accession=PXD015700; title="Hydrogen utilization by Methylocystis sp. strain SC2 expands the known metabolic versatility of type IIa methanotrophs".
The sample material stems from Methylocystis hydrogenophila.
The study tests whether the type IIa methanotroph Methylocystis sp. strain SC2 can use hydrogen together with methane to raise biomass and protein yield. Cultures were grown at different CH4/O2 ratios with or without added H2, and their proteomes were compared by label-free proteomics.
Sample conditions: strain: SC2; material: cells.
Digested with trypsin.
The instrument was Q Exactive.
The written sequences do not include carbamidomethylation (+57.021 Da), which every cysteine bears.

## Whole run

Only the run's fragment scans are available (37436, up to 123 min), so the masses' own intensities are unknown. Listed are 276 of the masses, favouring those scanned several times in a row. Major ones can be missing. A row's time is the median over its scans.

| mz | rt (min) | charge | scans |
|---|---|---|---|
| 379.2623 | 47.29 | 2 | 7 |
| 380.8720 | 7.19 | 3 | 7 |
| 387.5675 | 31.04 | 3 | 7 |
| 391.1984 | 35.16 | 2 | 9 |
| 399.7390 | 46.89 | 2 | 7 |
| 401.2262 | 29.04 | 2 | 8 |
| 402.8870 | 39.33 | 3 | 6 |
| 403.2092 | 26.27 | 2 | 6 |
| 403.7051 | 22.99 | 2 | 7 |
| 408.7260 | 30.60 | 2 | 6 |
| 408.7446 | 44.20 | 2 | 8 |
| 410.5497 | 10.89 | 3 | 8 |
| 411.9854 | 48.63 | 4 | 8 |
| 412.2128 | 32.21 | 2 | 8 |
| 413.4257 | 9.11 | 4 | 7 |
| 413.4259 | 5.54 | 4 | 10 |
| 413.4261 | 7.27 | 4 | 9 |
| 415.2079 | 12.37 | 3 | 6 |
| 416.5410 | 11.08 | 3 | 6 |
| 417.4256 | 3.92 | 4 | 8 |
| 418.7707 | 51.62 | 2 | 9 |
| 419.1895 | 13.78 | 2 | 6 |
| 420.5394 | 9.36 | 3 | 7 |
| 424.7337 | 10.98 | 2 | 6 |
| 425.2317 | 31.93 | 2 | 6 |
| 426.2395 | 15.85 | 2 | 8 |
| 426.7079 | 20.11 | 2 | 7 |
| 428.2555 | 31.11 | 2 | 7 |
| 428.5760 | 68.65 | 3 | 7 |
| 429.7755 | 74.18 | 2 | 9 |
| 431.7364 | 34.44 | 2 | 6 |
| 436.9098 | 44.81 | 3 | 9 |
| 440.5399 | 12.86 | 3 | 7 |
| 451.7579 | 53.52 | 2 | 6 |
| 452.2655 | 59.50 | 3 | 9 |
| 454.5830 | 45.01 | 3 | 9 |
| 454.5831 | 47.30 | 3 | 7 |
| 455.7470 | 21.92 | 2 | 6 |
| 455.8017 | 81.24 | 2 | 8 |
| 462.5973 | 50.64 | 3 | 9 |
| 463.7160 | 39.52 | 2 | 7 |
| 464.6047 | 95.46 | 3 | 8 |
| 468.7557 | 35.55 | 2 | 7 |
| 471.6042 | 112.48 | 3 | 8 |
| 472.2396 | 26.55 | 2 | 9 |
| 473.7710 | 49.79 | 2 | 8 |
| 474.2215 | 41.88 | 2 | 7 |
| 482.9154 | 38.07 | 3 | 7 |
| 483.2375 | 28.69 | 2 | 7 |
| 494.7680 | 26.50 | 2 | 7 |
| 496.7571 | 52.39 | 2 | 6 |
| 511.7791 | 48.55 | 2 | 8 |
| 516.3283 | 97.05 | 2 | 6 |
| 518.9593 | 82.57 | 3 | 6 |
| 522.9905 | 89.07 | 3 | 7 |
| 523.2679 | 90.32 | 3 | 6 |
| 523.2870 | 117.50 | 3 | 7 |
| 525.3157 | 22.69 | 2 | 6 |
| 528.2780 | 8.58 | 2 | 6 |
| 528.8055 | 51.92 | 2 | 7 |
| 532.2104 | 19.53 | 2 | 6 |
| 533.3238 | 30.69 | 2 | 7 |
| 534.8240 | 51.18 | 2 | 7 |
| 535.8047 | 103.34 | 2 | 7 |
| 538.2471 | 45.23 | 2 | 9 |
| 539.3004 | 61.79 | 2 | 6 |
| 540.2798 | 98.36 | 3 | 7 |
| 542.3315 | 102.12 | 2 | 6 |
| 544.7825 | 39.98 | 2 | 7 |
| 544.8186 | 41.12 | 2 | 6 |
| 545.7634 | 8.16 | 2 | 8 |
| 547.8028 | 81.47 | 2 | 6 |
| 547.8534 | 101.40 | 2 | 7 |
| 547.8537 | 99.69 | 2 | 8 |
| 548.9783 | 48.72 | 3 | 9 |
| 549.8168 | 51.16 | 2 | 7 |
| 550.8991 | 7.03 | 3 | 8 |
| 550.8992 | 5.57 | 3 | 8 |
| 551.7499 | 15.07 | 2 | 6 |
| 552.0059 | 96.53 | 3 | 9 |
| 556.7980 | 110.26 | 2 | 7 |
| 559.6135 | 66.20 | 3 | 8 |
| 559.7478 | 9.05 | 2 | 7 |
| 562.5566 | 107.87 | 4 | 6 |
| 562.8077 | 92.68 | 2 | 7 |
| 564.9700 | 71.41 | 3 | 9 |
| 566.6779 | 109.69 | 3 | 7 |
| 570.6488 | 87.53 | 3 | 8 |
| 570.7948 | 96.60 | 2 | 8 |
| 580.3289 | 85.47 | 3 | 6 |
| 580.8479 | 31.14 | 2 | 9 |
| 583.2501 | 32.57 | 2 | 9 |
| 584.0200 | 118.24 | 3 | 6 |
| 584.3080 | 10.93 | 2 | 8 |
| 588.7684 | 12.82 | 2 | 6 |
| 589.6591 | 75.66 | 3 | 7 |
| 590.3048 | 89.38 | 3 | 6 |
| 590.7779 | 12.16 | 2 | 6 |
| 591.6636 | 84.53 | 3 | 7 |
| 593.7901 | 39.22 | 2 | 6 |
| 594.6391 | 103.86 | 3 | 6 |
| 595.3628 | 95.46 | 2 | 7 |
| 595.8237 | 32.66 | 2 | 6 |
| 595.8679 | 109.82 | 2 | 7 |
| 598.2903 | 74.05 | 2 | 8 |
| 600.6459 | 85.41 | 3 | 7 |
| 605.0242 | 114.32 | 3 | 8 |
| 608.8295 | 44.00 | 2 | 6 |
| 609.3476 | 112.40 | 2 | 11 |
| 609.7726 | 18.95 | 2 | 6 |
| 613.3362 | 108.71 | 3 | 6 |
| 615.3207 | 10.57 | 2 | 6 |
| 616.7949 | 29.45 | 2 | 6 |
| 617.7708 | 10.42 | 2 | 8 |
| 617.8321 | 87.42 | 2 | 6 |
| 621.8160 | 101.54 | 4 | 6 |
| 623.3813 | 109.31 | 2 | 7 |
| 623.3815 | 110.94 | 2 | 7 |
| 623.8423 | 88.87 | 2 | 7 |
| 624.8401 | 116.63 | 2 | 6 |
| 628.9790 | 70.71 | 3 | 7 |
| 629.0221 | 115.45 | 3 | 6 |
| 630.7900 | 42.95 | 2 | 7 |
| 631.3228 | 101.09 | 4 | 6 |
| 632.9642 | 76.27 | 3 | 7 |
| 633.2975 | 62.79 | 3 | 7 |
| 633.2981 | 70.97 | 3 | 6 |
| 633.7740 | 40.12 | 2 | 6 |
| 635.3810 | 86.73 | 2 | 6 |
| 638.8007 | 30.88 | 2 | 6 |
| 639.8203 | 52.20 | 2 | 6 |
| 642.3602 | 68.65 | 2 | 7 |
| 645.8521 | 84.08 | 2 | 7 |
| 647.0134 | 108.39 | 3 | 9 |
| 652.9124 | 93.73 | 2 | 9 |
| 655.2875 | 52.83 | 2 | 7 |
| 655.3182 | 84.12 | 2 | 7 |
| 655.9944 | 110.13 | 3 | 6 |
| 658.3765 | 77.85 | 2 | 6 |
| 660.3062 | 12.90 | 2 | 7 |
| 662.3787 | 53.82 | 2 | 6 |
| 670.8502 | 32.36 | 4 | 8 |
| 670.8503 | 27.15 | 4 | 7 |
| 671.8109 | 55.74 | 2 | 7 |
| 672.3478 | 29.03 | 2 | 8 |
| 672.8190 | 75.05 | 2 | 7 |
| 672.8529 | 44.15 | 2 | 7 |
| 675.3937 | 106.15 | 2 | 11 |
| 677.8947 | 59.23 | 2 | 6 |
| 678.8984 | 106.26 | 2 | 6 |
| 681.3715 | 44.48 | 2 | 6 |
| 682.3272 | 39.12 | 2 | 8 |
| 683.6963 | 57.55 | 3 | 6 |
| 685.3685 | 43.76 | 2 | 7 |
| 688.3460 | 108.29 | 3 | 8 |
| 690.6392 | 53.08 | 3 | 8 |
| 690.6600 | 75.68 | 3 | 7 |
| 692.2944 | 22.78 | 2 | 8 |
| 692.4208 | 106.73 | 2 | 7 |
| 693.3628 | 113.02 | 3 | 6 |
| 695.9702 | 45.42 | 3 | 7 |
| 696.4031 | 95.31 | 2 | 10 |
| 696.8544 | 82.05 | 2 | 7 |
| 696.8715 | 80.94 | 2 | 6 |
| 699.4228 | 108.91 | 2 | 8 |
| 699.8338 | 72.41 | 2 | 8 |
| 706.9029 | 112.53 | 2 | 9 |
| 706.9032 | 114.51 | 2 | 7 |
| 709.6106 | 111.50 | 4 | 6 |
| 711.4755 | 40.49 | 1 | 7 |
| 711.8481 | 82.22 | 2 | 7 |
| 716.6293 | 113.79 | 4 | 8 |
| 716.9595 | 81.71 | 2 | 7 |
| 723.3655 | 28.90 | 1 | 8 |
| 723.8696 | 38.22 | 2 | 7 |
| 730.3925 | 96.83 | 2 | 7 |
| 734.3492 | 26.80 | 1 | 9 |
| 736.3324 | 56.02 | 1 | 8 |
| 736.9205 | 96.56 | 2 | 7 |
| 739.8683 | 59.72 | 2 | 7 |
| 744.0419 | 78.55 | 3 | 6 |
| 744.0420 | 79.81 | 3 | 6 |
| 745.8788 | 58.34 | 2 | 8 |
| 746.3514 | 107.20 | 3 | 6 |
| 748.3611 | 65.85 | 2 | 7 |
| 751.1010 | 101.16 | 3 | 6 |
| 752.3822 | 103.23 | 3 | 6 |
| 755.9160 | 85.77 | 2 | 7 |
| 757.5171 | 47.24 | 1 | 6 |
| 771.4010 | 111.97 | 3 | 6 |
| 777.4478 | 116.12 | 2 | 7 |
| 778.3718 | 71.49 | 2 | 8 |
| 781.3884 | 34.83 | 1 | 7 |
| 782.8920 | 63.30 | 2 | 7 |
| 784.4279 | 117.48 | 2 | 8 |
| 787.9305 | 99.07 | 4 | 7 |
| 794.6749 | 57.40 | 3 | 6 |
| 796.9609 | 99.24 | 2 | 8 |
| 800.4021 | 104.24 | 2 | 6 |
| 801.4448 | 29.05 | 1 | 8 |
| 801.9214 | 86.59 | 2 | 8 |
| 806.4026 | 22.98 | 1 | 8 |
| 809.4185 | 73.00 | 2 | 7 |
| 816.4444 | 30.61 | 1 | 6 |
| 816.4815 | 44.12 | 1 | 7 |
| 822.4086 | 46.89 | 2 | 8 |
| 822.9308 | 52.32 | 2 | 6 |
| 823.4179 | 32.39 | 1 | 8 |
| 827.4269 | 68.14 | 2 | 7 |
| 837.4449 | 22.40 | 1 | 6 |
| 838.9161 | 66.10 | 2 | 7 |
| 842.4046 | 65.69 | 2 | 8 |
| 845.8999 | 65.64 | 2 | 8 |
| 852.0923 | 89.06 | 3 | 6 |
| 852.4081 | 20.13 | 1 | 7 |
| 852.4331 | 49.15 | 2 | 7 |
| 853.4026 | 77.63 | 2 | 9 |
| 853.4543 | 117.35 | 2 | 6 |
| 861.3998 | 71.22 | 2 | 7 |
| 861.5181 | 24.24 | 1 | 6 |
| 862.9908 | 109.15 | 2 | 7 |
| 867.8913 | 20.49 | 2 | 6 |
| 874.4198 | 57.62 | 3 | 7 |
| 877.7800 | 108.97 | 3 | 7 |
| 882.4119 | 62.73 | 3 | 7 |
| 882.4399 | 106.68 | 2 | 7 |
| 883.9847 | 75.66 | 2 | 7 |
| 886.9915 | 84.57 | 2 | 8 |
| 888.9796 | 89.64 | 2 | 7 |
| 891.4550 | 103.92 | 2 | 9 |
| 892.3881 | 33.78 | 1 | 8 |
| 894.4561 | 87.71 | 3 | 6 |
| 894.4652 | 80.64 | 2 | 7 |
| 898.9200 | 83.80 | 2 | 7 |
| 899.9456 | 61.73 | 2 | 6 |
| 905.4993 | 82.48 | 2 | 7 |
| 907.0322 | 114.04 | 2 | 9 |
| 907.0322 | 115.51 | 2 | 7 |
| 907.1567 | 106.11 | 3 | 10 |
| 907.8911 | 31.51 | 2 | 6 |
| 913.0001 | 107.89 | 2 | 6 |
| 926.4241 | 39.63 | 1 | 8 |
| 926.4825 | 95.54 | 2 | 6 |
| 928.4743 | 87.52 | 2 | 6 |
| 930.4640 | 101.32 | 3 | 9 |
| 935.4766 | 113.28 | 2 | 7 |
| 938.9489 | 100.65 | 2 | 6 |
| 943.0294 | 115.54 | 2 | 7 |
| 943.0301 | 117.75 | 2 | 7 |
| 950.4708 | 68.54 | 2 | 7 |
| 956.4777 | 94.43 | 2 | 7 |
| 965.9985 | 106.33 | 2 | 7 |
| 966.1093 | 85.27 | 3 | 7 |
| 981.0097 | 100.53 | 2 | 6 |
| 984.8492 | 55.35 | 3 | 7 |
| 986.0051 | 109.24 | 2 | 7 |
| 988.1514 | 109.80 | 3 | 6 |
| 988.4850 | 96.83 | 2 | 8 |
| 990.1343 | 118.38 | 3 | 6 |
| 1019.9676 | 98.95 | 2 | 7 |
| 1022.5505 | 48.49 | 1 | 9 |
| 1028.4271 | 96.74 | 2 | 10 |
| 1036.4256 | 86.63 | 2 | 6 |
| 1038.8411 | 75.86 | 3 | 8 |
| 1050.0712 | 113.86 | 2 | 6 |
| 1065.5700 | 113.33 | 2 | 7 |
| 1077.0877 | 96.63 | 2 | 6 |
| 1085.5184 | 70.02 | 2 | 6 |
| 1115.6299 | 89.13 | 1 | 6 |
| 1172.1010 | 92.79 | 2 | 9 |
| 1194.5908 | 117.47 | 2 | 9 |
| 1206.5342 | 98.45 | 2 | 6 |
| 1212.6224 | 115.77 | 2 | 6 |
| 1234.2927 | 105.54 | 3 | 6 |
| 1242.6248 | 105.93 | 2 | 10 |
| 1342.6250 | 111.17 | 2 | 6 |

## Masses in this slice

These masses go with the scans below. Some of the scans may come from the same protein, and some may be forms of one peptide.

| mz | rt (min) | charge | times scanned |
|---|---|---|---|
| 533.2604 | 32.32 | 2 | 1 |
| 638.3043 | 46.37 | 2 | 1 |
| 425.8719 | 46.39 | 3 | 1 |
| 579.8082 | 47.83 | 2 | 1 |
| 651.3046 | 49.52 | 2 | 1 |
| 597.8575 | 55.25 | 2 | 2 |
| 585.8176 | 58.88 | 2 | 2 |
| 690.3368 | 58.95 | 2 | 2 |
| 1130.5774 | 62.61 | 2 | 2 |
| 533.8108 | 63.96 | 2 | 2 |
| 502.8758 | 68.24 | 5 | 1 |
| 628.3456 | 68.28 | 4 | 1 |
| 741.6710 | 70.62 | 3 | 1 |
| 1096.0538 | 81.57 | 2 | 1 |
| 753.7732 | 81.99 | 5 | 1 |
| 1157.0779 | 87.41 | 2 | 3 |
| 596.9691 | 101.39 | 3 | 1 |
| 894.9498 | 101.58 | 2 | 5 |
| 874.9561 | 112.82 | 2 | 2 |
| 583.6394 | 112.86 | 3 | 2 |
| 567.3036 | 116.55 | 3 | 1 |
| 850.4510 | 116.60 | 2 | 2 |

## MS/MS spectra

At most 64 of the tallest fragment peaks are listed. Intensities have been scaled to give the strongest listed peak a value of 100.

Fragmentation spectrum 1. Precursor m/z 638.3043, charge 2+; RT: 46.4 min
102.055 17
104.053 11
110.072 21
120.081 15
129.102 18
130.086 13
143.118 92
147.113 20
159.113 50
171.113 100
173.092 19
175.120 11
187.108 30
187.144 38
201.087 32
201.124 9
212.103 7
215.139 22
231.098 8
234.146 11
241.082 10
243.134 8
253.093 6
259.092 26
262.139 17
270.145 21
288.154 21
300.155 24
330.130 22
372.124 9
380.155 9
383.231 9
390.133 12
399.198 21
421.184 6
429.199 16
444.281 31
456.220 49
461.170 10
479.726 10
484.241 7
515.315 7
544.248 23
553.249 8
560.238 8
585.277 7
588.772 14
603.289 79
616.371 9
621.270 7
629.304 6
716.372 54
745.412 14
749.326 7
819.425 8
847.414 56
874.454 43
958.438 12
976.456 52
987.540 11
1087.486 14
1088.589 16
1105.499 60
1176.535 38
Candidates:
1. VAEEMIFGHDK (99%)
Peaks accounted for: E immonium = 102.055, M immonium = 104.053, H immonium = 110.072, F immonium = 120.081, y1-H2O = 129.102, y1-NH3 = 130.086, a2 = 143.118, y1 = 147.113, b2 = 171.113, internal AE-CO = 173.092, internal AE = 201.087, internal EE-CO = 231.098, internal EE-H2O = 241.082, internal HD = 253.093, internal EE = 259.092, y2 = 262.139, b3 = 300.155, internal AEE = 330.130, internal EEM-H2O = 372.124, internal EEM = 390.133, y3 = 399.198, b4 = 429.199, y4 = 456.220, internal AEEM = 461.170, y8-H2O^2 = 479.726, y9-H2O^2 = 544.248, y9^2 = 553.249, b5 = 560.238, y5-H2O = 585.277, y10^2 = 588.772, y5 = 603.289, parent-H2O^2 = 629.304, y6 = 716.372, y7 = 847.414, y8-H2O = 958.438, y8 = 976.456, y9-H2O = 1087.486, y9 = 1105.499, y10 = 1176.535

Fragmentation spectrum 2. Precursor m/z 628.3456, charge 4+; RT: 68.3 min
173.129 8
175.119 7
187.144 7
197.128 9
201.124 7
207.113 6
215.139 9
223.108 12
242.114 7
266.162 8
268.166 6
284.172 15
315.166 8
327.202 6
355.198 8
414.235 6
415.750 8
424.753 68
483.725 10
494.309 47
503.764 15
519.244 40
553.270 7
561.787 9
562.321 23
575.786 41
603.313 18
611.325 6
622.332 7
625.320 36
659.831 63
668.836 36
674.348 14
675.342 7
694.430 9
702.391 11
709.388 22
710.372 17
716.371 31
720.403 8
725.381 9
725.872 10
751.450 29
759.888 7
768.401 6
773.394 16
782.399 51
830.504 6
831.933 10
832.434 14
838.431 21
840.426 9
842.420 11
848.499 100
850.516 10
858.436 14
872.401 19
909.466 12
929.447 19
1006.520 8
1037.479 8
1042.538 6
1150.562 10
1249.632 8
Candidates:
1. LTAYHEGGHALVSLNVPGSIPIHK (99%)
Peaks accounted for: internal SL-CO = 173.129, a2 = 187.144, b2-H2O = 197.128, internal SL = 201.124, b2 = 215.139, internal PGS = 242.114, y2-H2O = 266.162, b3-H2O = 268.166, y2 = 284.172, internal SLN = 315.166, internal LNV = 327.202, internal PGSI = 355.198, internal VSLN = 414.235, y8-H2O^2 = 415.750, y8^2 = 424.753, b9^2 = 483.725, y4 = 494.309, b10^2 = 519.244, b11^2 = 575.786, b12^2 = 625.320, b13-H2O^2 = 659.831, b13^2 = 668.836, y6 = 694.430, b14-H2O^2 = 716.371, b14^2 = 725.381, y7 = 751.450, b15-H2O^2 = 773.394, b15^2 = 782.399, b16^2 = 831.933, b16^2 13C = 832.434, y8 = 848.499, b10 = 1037.479, b11 = 1150.562, b12 = 1249.632

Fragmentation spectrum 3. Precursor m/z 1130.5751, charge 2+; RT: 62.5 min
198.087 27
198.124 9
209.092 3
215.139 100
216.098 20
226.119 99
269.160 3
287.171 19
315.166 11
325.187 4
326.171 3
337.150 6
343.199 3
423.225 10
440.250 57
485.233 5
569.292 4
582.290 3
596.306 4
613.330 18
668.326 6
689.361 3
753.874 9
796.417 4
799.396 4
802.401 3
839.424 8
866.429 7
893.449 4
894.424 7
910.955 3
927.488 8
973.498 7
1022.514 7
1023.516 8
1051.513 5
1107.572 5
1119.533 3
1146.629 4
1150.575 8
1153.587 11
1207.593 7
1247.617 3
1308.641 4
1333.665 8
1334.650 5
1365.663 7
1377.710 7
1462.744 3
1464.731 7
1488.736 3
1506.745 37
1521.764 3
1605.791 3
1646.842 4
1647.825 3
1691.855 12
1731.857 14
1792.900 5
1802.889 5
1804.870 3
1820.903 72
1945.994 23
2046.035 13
Candidates:
1. GSAVPTTGQKPEPDVGGLEPQPV (99%)
Peaks accounted for: b3-H2O = 198.087, internal PQ-CO = 198.124, y2 = 215.139, b3 = 216.098, internal PQ = 226.119, a4 = 287.171, b4 = 315.166, y3-H2O = 325.187, y3-NH3 = 326.171, y3 = 343.199, y4-NH3 = 423.225, y4 = 440.250, internal PTTGQ = 485.233, y5 = 569.292, b7-H2O = 596.306, internal PTTGQK = 613.330, y8 = 796.417, b9 = 799.396, b19^2 = 910.955, b10 = 927.488, y19^2 = 973.498, b21^2 = 1023.516, y11 = 1107.572, b12 = 1153.587, y13 = 1333.665, b14 = 1365.663, b15 = 1464.731, b16 = 1521.764, y16 = 1646.842, b18 = 1691.855, a19 = 1792.900, b19-H2O = 1802.889, b19 = 1820.903, y19 = 1945.994, b21 = 2046.035

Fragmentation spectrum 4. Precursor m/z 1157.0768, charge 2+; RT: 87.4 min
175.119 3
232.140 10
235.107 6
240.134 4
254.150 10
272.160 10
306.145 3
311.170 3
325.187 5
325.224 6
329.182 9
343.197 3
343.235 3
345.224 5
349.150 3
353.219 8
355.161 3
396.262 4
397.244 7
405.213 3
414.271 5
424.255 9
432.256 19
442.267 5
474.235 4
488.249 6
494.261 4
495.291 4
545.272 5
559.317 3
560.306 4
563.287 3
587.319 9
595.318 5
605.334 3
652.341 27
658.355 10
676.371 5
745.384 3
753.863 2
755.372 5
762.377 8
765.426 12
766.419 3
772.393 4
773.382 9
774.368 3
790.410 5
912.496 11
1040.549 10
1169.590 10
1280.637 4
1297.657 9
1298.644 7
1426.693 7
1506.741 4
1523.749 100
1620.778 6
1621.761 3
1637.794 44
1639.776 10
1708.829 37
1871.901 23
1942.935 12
Candidates:
1. LGTVAYANPEQEQFLGYSLGR (99%)
Peaks accounted for: y1 = 175.119, y2 = 232.140, internal AY = 235.107, b3-H2O = 254.150, b3 = 272.160, internal AYA = 306.145, internal GTVA = 329.182, y3 = 345.224, internal YAN = 349.150, b4-H2O = 353.219, internal PEQ = 355.161, internal VAYA = 405.213, a5 = 414.271, b5-H2O = 424.255, y4 = 432.256, b5 = 442.267, b6-H2O = 587.319, y5 = 595.318, b6 = 605.334, y6 = 652.341, b7-H2O = 658.355, b7 = 676.371, y13-NH3^2 = 753.863, y13^2 = 762.377, y7 = 765.426, b8-H2O = 772.393, b8-NH3 = 773.382, b8 = 790.410, y8 = 912.496, y9 = 1040.549, y10 = 1169.590, y11-NH3 = 1280.637, y11 = 1297.657, y12 = 1426.693, y13 = 1523.749, y14-NH3 = 1620.778, y14 = 1637.794, y15 = 1708.829, y16 = 1871.901, y17 = 1942.935

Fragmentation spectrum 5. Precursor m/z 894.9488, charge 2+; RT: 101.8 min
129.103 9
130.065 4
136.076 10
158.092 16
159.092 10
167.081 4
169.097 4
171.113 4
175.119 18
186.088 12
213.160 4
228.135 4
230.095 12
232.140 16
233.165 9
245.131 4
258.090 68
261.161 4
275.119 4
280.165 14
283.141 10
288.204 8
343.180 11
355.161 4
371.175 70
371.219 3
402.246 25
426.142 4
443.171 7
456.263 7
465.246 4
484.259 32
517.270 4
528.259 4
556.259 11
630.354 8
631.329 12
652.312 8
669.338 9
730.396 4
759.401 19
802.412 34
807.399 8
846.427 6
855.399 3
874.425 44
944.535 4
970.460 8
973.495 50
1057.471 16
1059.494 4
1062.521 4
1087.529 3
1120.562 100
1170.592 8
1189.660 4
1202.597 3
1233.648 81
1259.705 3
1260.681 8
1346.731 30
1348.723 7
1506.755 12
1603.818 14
Candidates:
1. NAPCIIFVDEIDAVGR (99%)
Peaks accounted for: a2 = 158.092, internal AP = 169.097, internal AV = 171.113, y1 = 175.119, b2 = 186.088, internal AVG = 228.135, internal PC-CO = 230.095, y2 = 232.140, internal IF-CO = 233.165, internal PC = 258.090, internal IF = 261.161, b3 = 283.141, internal PCI = 371.175, y4 = 402.246, b4-NH3 = 426.142, b4 = 443.171, internal PCII = 484.259, y5 = 517.270, a5 = 528.259, b5 = 556.259, y6 = 630.354, internal PCIIF = 631.329, b6-NH3 = 652.312, b6 = 669.338, internal PCIIFV = 730.396, y7 = 759.401, y14^2 = 802.412, y8 = 874.425, y9 = 973.495, y10 = 1120.562, y11 = 1233.648, y12 = 1346.731, y13 = 1506.755, y14 = 1603.818

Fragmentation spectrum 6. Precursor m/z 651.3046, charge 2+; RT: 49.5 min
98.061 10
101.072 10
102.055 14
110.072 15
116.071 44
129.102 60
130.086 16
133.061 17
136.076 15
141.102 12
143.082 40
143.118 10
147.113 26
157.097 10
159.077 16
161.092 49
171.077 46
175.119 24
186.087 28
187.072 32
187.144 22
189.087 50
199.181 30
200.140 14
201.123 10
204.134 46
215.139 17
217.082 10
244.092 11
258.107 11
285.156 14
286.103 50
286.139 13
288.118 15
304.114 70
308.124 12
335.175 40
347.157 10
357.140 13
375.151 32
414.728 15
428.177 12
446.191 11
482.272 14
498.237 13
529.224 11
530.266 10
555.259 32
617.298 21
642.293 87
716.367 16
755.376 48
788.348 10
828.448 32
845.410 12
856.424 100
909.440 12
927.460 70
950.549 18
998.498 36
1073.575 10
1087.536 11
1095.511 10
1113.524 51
Candidates:
1. STDAATLAGYM[Oxidation]GK (99%)
Peaks accounted for: y1-H2O = 129.102, y1-NH3 = 130.086, Y immonium = 136.076, internal AA = 143.082, y1 = 147.113, internal DA-CO = 159.077, a2 = 161.092, b2-H2O = 171.077, internal DA = 187.072, internal TL-CO = 187.144, b2 = 189.087, y2 = 204.134, internal TL = 215.139, internal TD = 217.082, internal DAA = 258.107, b3-H2O = 286.103, internal TDA = 288.118, b3 = 304.114, a4 = 347.157, b4-H2O = 357.140, b4 = 375.151, b5-H2O = 428.177, b5 = 446.191, b6-H2O = 529.224, y6 = 642.293, y7 = 755.376, y8 = 856.424, y9 = 927.460, y10 = 998.498, y11-H2O = 1095.511, y11 = 1113.524

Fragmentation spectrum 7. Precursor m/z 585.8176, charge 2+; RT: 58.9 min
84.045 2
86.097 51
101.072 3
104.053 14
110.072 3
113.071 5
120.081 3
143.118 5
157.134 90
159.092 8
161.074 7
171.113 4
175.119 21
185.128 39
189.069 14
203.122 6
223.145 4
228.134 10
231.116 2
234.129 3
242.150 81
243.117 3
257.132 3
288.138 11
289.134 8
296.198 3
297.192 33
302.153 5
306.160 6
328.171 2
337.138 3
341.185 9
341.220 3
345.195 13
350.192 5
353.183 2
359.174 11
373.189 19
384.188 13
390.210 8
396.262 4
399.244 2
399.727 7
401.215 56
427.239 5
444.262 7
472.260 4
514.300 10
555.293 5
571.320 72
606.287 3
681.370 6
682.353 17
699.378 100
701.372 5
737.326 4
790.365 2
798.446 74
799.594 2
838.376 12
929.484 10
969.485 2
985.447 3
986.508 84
Candidates:
1. ALGMVQGLPER (99%)
Peaks accounted for: E-H2O immonium = 84.045, L/I immonium = 86.097, Q immonium = 101.072, M immonium = 104.053, internal LG-CO = 143.118, a2 = 157.134, internal GM-CO = 161.074, internal LG = 171.113, y1 = 175.119, b2 = 185.128, internal GM = 189.069, internal MV-CO = 203.122, internal VQ = 228.134, internal MV = 231.116, b3 = 242.150, internal GMV = 288.138, internal LGM = 302.153, y6-H2O^2 = 341.185, a4 = 345.195, y6^2 = 350.192, internal MVQ = 359.174, b4 = 373.189, y3-NH3 = 384.188, y7^2 = 399.727, y3 = 401.215, a5 = 444.262, b5 = 472.260, y4 = 514.300, y5 = 571.320, y6-H2O = 681.370, y6-NH3 = 682.353, y6 = 699.378, y7 = 798.446, y8 = 929.484, y9-NH3 = 969.485, y9 = 986.508

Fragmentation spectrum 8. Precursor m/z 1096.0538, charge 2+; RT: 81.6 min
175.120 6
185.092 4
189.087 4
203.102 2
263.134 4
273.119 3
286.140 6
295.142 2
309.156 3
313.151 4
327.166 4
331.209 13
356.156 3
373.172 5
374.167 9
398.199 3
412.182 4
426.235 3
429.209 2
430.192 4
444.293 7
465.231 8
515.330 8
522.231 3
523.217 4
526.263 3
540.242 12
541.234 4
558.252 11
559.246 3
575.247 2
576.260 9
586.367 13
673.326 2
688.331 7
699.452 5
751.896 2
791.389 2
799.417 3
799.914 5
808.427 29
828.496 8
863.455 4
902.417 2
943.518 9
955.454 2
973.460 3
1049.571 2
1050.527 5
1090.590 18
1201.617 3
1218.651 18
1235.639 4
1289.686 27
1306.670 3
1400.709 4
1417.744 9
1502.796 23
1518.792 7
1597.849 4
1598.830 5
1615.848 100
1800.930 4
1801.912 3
Candidates:
1. TTTSGQPTQAQFDEIAALGVR (99%)
Peaks accounted for: y1 = 175.120, b2-H2O = 185.092, internal TS = 189.087, b2 = 203.102, internal SGQ = 273.119, b3-H2O = 286.140, internal QPT-H2O = 309.156, internal QPT = 327.166, y3 = 331.209, b4-H2O = 373.172, internal TSGQ = 374.167, internal TQAQ = 429.209, b5-H2O = 430.192, y4 = 444.293, y5 = 515.330, internal PTQAQ = 526.263, b6-H2O = 558.252, b6 = 576.260, y6 = 586.367, y7 = 699.452, y15-H2O^2 = 799.417, y15-NH3^2 = 799.914, y15^2 = 808.427, y8 = 828.496, y16-H2O^2 = 863.455, b9 = 902.417, y9 = 943.518, b10-H2O = 955.454, b10 = 973.460, y10 = 1090.590, y11-NH3 = 1201.617, y11 = 1218.651, y12 = 1289.686, y13-NH3 = 1400.709, y13 = 1417.744, y14 = 1518.792, y15-H2O = 1597.849, y15-NH3 = 1598.830, y15 = 1615.848, y17 = 1800.930

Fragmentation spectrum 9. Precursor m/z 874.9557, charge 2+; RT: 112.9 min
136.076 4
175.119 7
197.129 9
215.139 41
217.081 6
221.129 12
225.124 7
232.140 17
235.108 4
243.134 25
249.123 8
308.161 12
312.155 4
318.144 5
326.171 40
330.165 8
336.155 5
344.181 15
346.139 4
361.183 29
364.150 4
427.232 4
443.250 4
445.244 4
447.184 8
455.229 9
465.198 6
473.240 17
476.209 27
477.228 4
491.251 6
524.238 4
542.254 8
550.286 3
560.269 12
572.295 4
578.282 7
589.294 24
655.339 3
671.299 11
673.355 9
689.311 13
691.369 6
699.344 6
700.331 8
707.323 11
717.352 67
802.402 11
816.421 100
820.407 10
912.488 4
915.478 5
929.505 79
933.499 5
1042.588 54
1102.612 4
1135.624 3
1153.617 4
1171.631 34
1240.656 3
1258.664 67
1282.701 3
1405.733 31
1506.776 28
Candidates:
1. EITFSELLVQIDEGR (99%)
Peaks accounted for: y1 = 175.119, a2 = 215.139, internal SE = 217.081, internal TF-CO = 221.129, b2-H2O = 225.124, y2 = 232.140, internal FS = 235.108, b2 = 243.134, internal TF = 249.123, internal SEL-H2O = 312.155, internal TFS-H2O = 318.144, b3-H2O = 326.171, internal SEL = 330.165, internal TFS = 336.155, b3 = 344.181, internal FSE-H2O = 346.139, y3 = 361.183, internal FSE = 364.150, internal SELL = 443.250, internal TFSE = 465.198, b4-H2O = 473.240, y4 = 476.209, b4 = 491.251, a5 = 550.286, b5-H2O = 560.269, b5 = 578.282, y5 = 589.294, b6-H2O = 689.311, y6-H2O = 699.344, y6-NH3 = 700.331, b6 = 707.323, y6 = 717.352, b7-H2O = 802.402, y7 = 816.421, b7 = 820.407, b8-H2O = 915.478, y8 = 929.505, b8 = 933.499, y9 = 1042.588, y10-H2O = 1153.617, y10 = 1171.631, y11-H2O = 1240.656, y11 = 1258.664, y12 = 1405.733, y13 = 1506.776

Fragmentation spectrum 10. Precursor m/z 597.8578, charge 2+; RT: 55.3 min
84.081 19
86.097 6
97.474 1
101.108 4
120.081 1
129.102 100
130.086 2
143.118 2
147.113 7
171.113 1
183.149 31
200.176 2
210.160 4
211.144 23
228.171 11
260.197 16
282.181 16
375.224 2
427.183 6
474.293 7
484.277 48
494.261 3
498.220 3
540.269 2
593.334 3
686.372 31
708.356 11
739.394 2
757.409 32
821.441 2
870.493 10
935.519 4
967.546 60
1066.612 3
Candidates:
1. KVPLAPDVDLK (99%)
Peaks accounted for: K-NH3 immonium = 84.081, L/I immonium = 86.097, a1 = 101.108, y1-H2O = 129.102, y1-NH3 = 130.086, y1 = 147.113, a2 = 200.176, b2-H2O = 210.160, b2-NH3 = 211.144, b2 = 228.171, y2 = 260.197, internal PLA = 282.181, y3 = 375.224, internal PDVD = 427.183, y4 = 474.293, y9^2 = 484.277, internal PLAPD = 494.261, internal PDVDL = 540.269, y6 = 686.372, y7-H2O = 739.394, y7 = 757.409, y8 = 870.493, b9 = 935.519, y9 = 967.546, y10 = 1066.612

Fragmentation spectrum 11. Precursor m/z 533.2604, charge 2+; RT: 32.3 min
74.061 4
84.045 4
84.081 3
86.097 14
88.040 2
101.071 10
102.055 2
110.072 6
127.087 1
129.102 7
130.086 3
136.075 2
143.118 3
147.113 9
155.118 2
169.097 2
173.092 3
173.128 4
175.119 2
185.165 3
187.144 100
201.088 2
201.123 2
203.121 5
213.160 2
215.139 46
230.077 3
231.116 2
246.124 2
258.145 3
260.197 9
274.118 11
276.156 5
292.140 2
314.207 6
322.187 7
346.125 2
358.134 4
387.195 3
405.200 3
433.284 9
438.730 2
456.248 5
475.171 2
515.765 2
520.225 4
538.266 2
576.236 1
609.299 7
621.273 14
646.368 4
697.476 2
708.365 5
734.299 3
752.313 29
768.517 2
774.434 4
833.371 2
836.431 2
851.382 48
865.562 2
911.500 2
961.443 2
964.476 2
Candidates:
1. TLVMTDEEK (99%)
Peaks accounted for: a1 = 74.061, E-H2O immonium = 84.045, K-NH3 immonium = 84.081, L/I immonium = 86.097, D immonium = 88.040, E immonium = 102.055, y1-H2O = 129.102, y1-NH3 = 130.086, y1 = 147.113, internal LV-CO = 185.165, a2 = 187.144, internal VM-CO = 203.121, internal LV = 213.160, b2 = 215.139, internal VM = 231.116, y2-H2O = 258.145, y2 = 276.156, b3 = 314.207, internal TDE = 346.125, y3 = 405.200, internal TDEE = 475.171, y4 = 520.225, y5 = 621.273, y6-H2O = 734.299, y6 = 752.313, y7-H2O = 833.371, y7 = 851.382

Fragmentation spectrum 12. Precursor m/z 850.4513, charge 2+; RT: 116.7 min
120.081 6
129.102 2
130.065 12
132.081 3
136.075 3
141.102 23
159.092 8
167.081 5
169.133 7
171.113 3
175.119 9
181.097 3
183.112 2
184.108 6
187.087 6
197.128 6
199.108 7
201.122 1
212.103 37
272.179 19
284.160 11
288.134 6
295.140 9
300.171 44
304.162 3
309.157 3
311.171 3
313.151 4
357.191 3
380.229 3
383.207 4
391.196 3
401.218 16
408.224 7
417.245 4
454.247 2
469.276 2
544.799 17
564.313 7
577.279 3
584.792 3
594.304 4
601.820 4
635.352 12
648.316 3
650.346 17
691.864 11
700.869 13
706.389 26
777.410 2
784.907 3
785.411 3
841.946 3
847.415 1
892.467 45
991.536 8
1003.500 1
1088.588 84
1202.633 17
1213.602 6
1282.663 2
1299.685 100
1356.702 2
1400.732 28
Candidates:
1. IWTPNPVWAAFIER (99%)
Peaks accounted for: F immonium = 120.081, W immonium = 159.092, internal PV-CO = 169.133, internal TP-CO = 171.113, y1 = 175.119, internal TP-H2O = 181.097, internal PN-CO = 184.108, internal PV = 197.128, internal TP = 199.108, internal PN = 212.103, a2 = 272.179, internal WT = 288.134, internal TPN-H2O = 295.140, b2 = 300.171, y2 = 304.162, internal PNP = 309.157, internal NPV = 311.171, internal TPN = 313.151, internal VWA = 357.191, b3-H2O = 383.207, b3 = 401.218, internal PNPV = 408.224, y3 = 417.245, internal PVWA = 454.247, y9^2 = 544.799, y4 = 564.313, b5-H2O = 594.304, y10^2 = 601.820, y5 = 635.352, y11^2 = 650.346, y12-H2O^2 = 691.864, y12^2 = 700.869, y6 = 706.389, y13-H2O^2 = 784.907, y13-H2O^2 13C = 785.411, parent-NH3^2 = 841.946, y7 = 892.467, y8 = 991.536, y9 = 1088.588, y10 = 1202.633, y11-NH3 = 1282.663, y11 = 1299.685, y12 = 1400.732

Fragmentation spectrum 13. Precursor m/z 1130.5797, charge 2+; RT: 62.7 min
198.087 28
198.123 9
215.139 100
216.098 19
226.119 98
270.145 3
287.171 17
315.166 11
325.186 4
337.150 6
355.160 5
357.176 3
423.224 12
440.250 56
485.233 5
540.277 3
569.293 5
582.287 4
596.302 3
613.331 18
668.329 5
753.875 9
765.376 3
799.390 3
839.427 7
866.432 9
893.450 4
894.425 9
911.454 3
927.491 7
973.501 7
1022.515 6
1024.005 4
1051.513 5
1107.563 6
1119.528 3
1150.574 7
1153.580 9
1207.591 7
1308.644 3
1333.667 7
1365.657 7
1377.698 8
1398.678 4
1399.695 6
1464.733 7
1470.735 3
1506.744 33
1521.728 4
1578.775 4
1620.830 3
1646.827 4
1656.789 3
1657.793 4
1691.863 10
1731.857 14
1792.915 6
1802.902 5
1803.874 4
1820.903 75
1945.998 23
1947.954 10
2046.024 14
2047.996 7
The same precursor as scan 3 and at about the same time. The peaks in common include scan 3's y2, y4, y5, y11, y13, y16, y19 and y19^2.
Candidates:
1. GSAVPTTGQKPEPDVGGLEPQPV (99%)
Peaks accounted for: b3-H2O = 198.087, internal PQ-CO = 198.123, y2 = 215.139, b3 = 216.098, internal PQ = 226.119, a4 = 287.171, b4 = 315.166, y3-H2O = 325.186, internal EPQ-H2O = 337.150, internal EPQ = 355.160, internal PTTG = 357.176, y4-NH3 = 423.224, y4 = 440.250, internal PTTGQ = 485.233, y5 = 569.293, b7-H2O = 596.302, internal PTTGQK = 613.331, b9 = 799.390, b10 = 927.491, y19^2 = 973.501, y11 = 1107.563, b12 = 1153.580, y13 = 1333.667, b14 = 1365.657, b15 = 1464.733, b17 = 1578.775, y16 = 1646.827, b18 = 1691.863, a19 = 1792.915, b19-H2O = 1802.902, b19-NH3 = 1803.874, b19 = 1820.903, y19 = 1945.998, b21 = 2046.024

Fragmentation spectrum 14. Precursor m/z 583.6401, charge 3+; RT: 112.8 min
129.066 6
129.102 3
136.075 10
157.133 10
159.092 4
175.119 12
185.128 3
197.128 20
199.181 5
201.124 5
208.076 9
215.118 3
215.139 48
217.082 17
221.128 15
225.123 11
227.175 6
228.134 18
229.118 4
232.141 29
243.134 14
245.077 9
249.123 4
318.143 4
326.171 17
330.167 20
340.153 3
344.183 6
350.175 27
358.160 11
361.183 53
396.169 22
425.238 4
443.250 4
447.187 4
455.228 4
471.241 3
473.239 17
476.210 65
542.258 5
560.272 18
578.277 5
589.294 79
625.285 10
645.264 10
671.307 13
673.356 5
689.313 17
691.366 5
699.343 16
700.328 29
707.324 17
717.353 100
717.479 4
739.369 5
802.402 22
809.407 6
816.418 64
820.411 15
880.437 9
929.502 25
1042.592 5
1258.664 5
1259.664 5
Same neutral mass as scan 9, at another charge and at about the same time. Shared peaks include scan 9's y3, y4, y5, y6, y7, y8, y9 and y11.
Candidates:
1. EITFSELLVQIDEGR (99%)
Peaks accounted for: y1 = 175.119, internal LL-CO = 199.181, internal ID-CO = 201.124, a2 = 215.139, internal SE = 217.082, internal TF-CO = 221.128, b2-H2O = 225.123, internal LL = 227.175, internal VQ = 228.134, internal ID = 229.118, y2 = 232.141, b2 = 243.134, internal DE = 245.077, internal TF = 249.123, b3-H2O = 326.171, internal SEL = 330.167, internal IDE-H2O = 340.153, b3 = 344.183, y6-H2O^2 = 350.175, internal IDE = 358.160, y3 = 361.183, internal SELL = 443.250, b4-H2O = 473.239, y4 = 476.210, b5-H2O = 560.272, b5 = 578.277, y5 = 589.294, b6-H2O = 689.313, y6-H2O = 699.343, y6-NH3 = 700.328, b6 = 707.324, y6 = 717.353, b7-H2O = 802.402, y7 = 816.418, b7 = 820.411, y8 = 929.502, y9 = 1042.592, y11 = 1258.664, y11 13C = 1259.664

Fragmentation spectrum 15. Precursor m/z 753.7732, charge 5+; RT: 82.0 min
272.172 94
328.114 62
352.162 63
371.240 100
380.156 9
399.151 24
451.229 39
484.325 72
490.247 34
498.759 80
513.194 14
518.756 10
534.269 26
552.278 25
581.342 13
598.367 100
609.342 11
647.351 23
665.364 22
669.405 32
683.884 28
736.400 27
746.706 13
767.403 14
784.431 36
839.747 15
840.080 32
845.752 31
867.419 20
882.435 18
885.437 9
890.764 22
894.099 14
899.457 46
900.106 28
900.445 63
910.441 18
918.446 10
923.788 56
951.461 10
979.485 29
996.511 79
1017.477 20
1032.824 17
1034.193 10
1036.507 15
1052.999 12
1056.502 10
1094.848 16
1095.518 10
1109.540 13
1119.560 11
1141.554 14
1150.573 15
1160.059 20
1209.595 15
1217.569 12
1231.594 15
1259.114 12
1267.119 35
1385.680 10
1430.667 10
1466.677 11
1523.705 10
Candidates: no reliable match

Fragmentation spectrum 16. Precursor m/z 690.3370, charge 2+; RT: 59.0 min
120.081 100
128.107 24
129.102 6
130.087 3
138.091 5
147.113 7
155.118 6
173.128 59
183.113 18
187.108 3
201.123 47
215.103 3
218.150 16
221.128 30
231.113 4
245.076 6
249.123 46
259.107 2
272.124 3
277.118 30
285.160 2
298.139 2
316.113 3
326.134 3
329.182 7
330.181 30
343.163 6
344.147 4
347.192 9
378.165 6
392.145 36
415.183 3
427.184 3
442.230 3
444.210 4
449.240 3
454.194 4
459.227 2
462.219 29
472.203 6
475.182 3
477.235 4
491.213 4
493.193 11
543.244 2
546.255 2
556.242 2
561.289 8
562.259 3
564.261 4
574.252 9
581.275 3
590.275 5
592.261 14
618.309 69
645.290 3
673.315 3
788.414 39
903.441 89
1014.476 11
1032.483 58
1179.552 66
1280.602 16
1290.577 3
Candidates:
1. VTFEDVAGVDEAK (99%)
Peaks accounted for: F immonium = 120.081, y1-H2O = 129.102, y1-NH3 = 130.087, y1 = 147.113, a2 = 173.128, b2-H2O = 183.113, internal DV-CO = 187.108, b2 = 201.123, internal DV = 215.103, y2 = 218.150, internal TF-CO = 221.128, internal TF-H2O = 231.113, internal ED = 245.076, internal TF = 249.123, internal FE-H2O = 259.107, internal GVD = 272.124, internal FE = 277.118, internal DEA = 316.113, internal EDV-H2O = 326.134, y3-H2O = 329.182, b3-H2O = 330.181, internal DVAG = 343.163, internal EDV = 344.147, y3 = 347.192, internal TFE = 378.165, internal FED = 392.145, internal EDVA = 415.183, y4-H2O = 444.210, a4 = 449.240, b4-H2O = 459.227, y4 = 462.219, b4 = 477.235, internal FEDV = 491.213, internal TFED = 493.193, y5 = 561.289, b5-H2O = 574.252, y11-H2O^2 = 581.275, y11^2 = 590.275, b5 = 592.261, y6 = 618.309, b6-H2O = 673.315, y8 = 788.414, y9 = 903.441, y10-H2O = 1014.476, y10 = 1032.483, y11 = 1179.552, y12 = 1280.602

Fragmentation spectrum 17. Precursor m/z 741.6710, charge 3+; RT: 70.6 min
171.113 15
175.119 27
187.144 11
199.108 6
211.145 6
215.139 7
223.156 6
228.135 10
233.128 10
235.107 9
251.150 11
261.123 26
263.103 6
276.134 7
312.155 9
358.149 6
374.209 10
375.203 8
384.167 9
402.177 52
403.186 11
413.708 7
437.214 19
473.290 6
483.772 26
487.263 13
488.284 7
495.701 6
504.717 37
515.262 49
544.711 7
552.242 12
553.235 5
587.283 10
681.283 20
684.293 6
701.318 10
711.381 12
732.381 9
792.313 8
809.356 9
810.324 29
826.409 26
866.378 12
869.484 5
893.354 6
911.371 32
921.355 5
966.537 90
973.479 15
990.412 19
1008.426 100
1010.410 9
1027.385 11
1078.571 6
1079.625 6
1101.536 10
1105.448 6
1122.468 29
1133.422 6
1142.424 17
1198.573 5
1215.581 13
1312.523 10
Candidates:
1. YTHIPVDFQNPTEEDFDR (99%)
Peaks accounted for: internal PT-CO = 171.113, y1 = 175.119, internal PT = 199.108, internal IP = 211.145, internal HI-CO = 223.156, internal DF-CO = 235.107, internal HI = 251.150, internal DF = 263.103, internal FQ = 276.134, internal PVD = 312.155, b3-H2O = 384.167, b3 = 402.177, b7^2 = 413.708, y3 = 437.214, a4 = 487.263, y8^2 = 504.717, b4 = 515.262, y4 = 552.242, internal PVDFQ = 587.283, y5 = 681.283, b6 = 711.381, y6-H2O = 792.313, y6 = 810.324, b7 = 826.409, y7 = 911.371, b8 = 973.479, y8-H2O = 990.412, y8 = 1008.426, b9 = 1101.536, y9-NH3 = 1105.448, y9 = 1122.468, b10 = 1215.581

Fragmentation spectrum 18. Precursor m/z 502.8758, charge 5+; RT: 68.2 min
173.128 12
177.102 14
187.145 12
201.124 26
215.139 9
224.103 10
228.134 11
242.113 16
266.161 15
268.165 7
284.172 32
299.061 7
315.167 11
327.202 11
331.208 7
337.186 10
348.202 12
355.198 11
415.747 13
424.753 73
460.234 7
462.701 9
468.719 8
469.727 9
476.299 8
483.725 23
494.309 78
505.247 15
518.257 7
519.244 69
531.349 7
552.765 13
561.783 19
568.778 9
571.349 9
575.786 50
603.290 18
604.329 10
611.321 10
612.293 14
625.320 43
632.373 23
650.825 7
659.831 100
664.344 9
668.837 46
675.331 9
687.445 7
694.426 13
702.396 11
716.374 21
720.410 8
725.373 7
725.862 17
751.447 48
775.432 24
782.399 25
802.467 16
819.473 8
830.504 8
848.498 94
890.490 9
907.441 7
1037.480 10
Same neutral mass as scan 2, in a different charge state and at about the same time. Shared peaks include scan 2's b14^2, b15^2, y2, y4, y6, y7, y8 and y8^2.
Candidates:
1. LTAYHEGGHALVSLNVPGSIPIHK (99%)
Peaks accounted for: internal SL-CO = 173.128, a2 = 187.145, internal SL = 201.124, b2 = 215.139, internal PGS-H2O = 224.103, internal LN = 228.134, internal PGS = 242.113, y2-H2O = 266.161, b3-H2O = 268.165, y2 = 284.172, internal SLN = 315.167, internal LNV = 327.202, internal PIH = 348.202, internal PGSI = 355.198, y8-H2O^2 = 415.747, y8^2 = 424.753, y4-H2O = 476.299, b9^2 = 483.725, y4 = 494.309, b10^2 = 519.244, b11^2 = 575.786, b12^2 = 625.320, b13-H2O^2 = 659.831, b13^2 = 668.837, y6 = 694.426, b14-H2O^2 = 716.374, b14^2 = 725.373, y7 = 751.447, b15^2 = 782.399, y8 = 848.498, b10 = 1037.480

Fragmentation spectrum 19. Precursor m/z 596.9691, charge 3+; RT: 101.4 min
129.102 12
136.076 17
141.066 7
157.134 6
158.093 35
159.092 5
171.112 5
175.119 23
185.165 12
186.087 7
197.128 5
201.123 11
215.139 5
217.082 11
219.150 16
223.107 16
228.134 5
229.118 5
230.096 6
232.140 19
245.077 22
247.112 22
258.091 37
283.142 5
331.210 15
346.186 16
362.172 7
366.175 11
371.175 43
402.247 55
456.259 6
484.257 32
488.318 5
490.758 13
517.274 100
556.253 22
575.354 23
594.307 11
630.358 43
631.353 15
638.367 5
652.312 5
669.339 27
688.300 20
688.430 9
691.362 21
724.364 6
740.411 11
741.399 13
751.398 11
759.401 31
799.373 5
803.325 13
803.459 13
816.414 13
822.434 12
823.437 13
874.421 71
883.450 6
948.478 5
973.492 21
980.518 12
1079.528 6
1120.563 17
Same neutral mass as scan 5, in a different charge state and at about the same time. Recurring here: scan 5's y2, y4, y5, y6, y7, y8, y9 and y10.
Candidates:
1. NAPCIIFVDEIDAVGR (99%)
Peaks accounted for: a2 = 158.093, internal AV = 171.112, y1 = 175.119, b2 = 186.087, internal ID-CO = 201.123, internal DE-CO = 217.082, internal AVG = 228.134, internal ID = 229.118, internal PC-CO = 230.096, y2 = 232.140, internal DE = 245.077, internal PC = 258.091, b3 = 283.142, y3 = 331.210, internal FVD = 362.172, internal PCI = 371.175, y4 = 402.247, internal PCII = 484.257, y5 = 517.274, b5 = 556.253, y6 = 630.358, b6-NH3 = 652.312, b6 = 669.339, y7 = 759.401, b7 = 816.414, y8 = 874.421, y9 = 973.492, y10 = 1120.563

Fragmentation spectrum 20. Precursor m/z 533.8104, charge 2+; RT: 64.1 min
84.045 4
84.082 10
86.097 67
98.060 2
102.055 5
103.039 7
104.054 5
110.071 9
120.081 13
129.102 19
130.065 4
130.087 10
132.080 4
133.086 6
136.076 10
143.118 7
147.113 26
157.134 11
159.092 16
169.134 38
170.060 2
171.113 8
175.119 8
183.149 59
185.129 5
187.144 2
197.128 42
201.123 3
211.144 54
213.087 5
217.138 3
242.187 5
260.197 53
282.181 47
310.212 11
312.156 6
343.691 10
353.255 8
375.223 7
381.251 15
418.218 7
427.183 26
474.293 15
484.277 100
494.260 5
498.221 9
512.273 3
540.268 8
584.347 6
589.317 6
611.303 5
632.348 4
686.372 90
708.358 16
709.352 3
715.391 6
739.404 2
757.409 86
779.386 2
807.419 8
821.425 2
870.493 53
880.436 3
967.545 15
Relative to scan 10, this peptide measures about 128.09 Da lighter. The peaks in common include scan 10's y2, y3, y4, y6, y7, y8, y9 and y9^2. Moved by the same mass: that scan's b9 to 807.419 (b8 here).
Candidates:
1. VPLAPDVDLK (99%)
Peaks accounted for: K-NH3 immonium = 84.082, L/I immonium = 86.097, y1-H2O = 129.102, y1-NH3 = 130.087, y1 = 147.113, internal LA-CO = 157.134, a2 = 169.134, internal PL-CO = 183.149, internal LA = 185.129, b2 = 197.128, internal PL = 211.144, internal PD = 213.087, y2-H2O = 242.187, y2 = 260.197, internal PLA = 282.181, b3 = 310.212, internal PDV = 312.156, y6^2 = 343.691, a4 = 353.255, y3 = 375.223, b4 = 381.251, internal PDVD = 427.183, y4 = 474.293, y9^2 = 484.277, internal PLAPD = 494.260, internal PDVDL = 540.268, y5 = 589.317, y6 = 686.372, y7-H2O = 739.404, y7 = 757.409, b8 = 807.419, y8 = 870.493, y9 = 967.545

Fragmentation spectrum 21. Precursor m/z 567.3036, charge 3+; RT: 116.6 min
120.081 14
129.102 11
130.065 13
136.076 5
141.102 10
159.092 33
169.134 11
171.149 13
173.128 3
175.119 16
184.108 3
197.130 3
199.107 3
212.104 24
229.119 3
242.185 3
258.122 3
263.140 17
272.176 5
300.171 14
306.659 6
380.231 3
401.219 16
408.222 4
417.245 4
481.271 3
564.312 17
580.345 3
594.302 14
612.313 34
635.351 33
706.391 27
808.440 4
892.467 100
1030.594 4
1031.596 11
The same neutral mass as scan 12, in a different charge state and at about the same time. Shared peaks include that scan's b2, b3, y1, y3, y4, y5, y6 and y7.
Candidates:
1. IWTPNPVWAAFIER (99%)
Peaks accounted for: F immonium = 120.081, W immonium = 159.092, internal PV-CO = 169.134, y1 = 175.119, internal PN-CO = 184.108, internal PV = 197.130, internal TP = 199.107, internal PN = 212.104, internal WA = 258.122, a2 = 272.176, b2 = 300.171, b3 = 401.219, internal PNPV = 408.222, y3 = 417.245, y4 = 564.312, b5-H2O = 594.302, b5 = 612.313, y5 = 635.351, y6 = 706.391, b7 = 808.440, y7 = 892.467

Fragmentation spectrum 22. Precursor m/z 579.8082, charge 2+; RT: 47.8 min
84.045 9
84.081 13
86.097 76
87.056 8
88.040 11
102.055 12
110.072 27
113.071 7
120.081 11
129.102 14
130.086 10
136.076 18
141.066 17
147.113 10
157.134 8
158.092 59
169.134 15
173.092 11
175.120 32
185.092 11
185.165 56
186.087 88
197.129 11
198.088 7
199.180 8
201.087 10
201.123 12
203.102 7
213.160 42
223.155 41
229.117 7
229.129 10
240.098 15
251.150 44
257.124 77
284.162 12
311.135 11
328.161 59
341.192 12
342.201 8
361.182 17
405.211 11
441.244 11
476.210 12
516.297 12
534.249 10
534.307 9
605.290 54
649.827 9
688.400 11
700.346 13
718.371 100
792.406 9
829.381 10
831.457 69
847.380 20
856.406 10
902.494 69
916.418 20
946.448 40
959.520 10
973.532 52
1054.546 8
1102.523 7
Candidates:
1. NAAAIIAETER (99%)
Peaks accounted for: E-H2O immonium = 84.045, L/I immonium = 86.097, a1 = 87.056, E immonium = 102.055, a2 = 158.092, internal AE-CO = 173.092, y1 = 175.120, b2 = 186.087, internal AE = 201.087, a3 = 229.129, b3-NH3 = 240.098, b3 = 257.124, b4-NH3 = 311.135, b4 = 328.161, y3 = 405.211, b5 = 441.244, y4 = 534.249, y5 = 605.290, y6 = 718.371, y7 = 831.457, y8 = 902.494, y9 = 973.532

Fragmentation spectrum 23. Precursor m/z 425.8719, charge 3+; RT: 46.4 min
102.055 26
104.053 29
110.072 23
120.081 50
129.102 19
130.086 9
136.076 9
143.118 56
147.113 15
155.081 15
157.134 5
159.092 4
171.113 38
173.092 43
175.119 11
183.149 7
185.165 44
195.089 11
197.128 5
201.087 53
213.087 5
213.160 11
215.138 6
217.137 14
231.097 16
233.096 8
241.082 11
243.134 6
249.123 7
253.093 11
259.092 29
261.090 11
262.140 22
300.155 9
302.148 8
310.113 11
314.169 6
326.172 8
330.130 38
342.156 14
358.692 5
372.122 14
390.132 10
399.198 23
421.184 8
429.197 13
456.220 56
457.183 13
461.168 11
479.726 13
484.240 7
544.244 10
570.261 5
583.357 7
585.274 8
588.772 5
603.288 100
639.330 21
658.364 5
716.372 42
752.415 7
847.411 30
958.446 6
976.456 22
Same neutral mass as scan 1, at another charge and at about the same time. The peaks in common include that scan's y2, y3, y4, y5, y6, y7, y8 and y10^2.
Candidates:
1. VAEEMIFGHDK (99%)
Peaks accounted for: E immonium = 102.055, M immonium = 104.053, H immonium = 110.072, F immonium = 120.081, y1-H2O = 129.102, y1-NH3 = 130.086, a2 = 143.118, y1 = 147.113, b2 = 171.113, internal AE-CO = 173.092, internal GH = 195.089, internal AE = 201.087, internal EE-CO = 231.097, internal EM-CO = 233.096, internal EE-H2O = 241.082, internal HD = 253.093, internal EE = 259.092, internal EM = 261.090, y2 = 262.140, b3 = 300.155, y5^2 = 302.148, internal GHD = 310.113, internal AEE = 330.130, internal FGH = 342.156, y6^2 = 358.692, internal EEM-H2O = 372.122, internal EEM = 390.132, y3 = 399.198, b4 = 429.197, y4 = 456.220, internal FGHD = 457.183, internal AEEM = 461.168, y8-H2O^2 = 479.726, y9-H2O^2 = 544.244, y5-H2O = 585.274, y10^2 = 588.772, y5 = 603.288, y6 = 716.372, y7 = 847.411, y8-H2O = 958.446, y8 = 976.456

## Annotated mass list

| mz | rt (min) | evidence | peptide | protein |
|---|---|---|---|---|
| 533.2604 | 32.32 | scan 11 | TLVMTDEEK | ftsH |
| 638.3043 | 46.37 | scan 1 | VAEEMIFGHDK | a variant or close relative of ftsH |
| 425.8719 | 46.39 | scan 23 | VAEEMIFGHDK | a variant or close relative of ftsH |
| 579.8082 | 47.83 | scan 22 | NAAAIIAETER | DUF2252 domain-containing protein (A0ABX6EF01) |
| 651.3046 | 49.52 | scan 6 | STDAATLAGYM[Oxidation]GK | DUF2252 domain-containing protein (A0ABX6EF01) |
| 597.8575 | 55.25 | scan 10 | KVPLAPDVDLK | ftsH |
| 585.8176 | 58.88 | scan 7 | ALGMVQGLPER | ftsH |
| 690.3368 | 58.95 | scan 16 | VTFEDVAGVDEAK | ftsH |
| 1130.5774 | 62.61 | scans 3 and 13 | GSAVPTTGQKPEPDVGGLEPQPV | a variant or close relative of ftsH |
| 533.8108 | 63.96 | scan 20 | VPLAPDVDLK | ftsH |
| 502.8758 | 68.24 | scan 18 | LTAYHEGGHALVSLNVPGSIPIHK | ftsH |
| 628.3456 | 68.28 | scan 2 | LTAYHEGGHALVSLNVPGSIPIHK | ftsH |
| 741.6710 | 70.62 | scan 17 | YTHIPVDFQNPTEEDFDR | DSP-PTPase phosphatase fused to NAD+ Kinase domain-containing protein (A0ABX6EF94) |
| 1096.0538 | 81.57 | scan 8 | TTTSGQPTQAQFDEIAALGVR | DSP-PTPase phosphatase fused to NAD+ Kinase domain-containing protein (A0ABX6EF94) |
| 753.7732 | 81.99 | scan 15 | not assigned | - |
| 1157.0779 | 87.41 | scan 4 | LGTVAYANPEQEQFLGYSLGR | a variant or close relative of ftsH |
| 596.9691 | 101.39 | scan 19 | NAPCIIFVDEIDAVGR | ftsH |
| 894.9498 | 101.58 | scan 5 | NAPCIIFVDEIDAVGR | ftsH |
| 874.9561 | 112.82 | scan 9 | EITFSELLVQIDEGR | a variant or close relative of ftsH |
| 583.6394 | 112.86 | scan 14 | EITFSELLVQIDEGR | a variant or close relative of ftsH |
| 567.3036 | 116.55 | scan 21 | IWTPNPVWAAFIER | DSP-PTPase phosphatase fused to NAD+ Kinase domain-containing protein (A0ABX6EF94) |
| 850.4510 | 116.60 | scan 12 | IWTPNPVWAAFIER | DSP-PTPase phosphatase fused to NAD+ Kinase domain-containing protein (A0ABX6EF94) |

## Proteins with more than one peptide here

- Scans 1, 2, 3, 4, 5, 7, 9, 10, 11, 13, 14, 16, 18, 19, 20 and 23: 11 peptides of ATP-dependent zinc metalloprotease FtsH (ftsH, A0A3G8M756, Methylocystis rosea) or of its close relatives.
- Scans 6 and 22: 2 peptides of DUF2252 domain-containing protein (F7D13_04580, A0ABX6EF01, Methylocystis rosea). These scans cover residues 43-53 and 406-418 of its 455 residues.
- Scans 8, 12, 17 and 21: 3 peptides of DSP-PTPase phosphatase fused to NAD+ Kinase domain-containing protein (F7D13_05085, A0ABX6EF94, Methylocystis rosea). These scans cover residues 21-41, 69-86 and 134-147 of its 155 residues.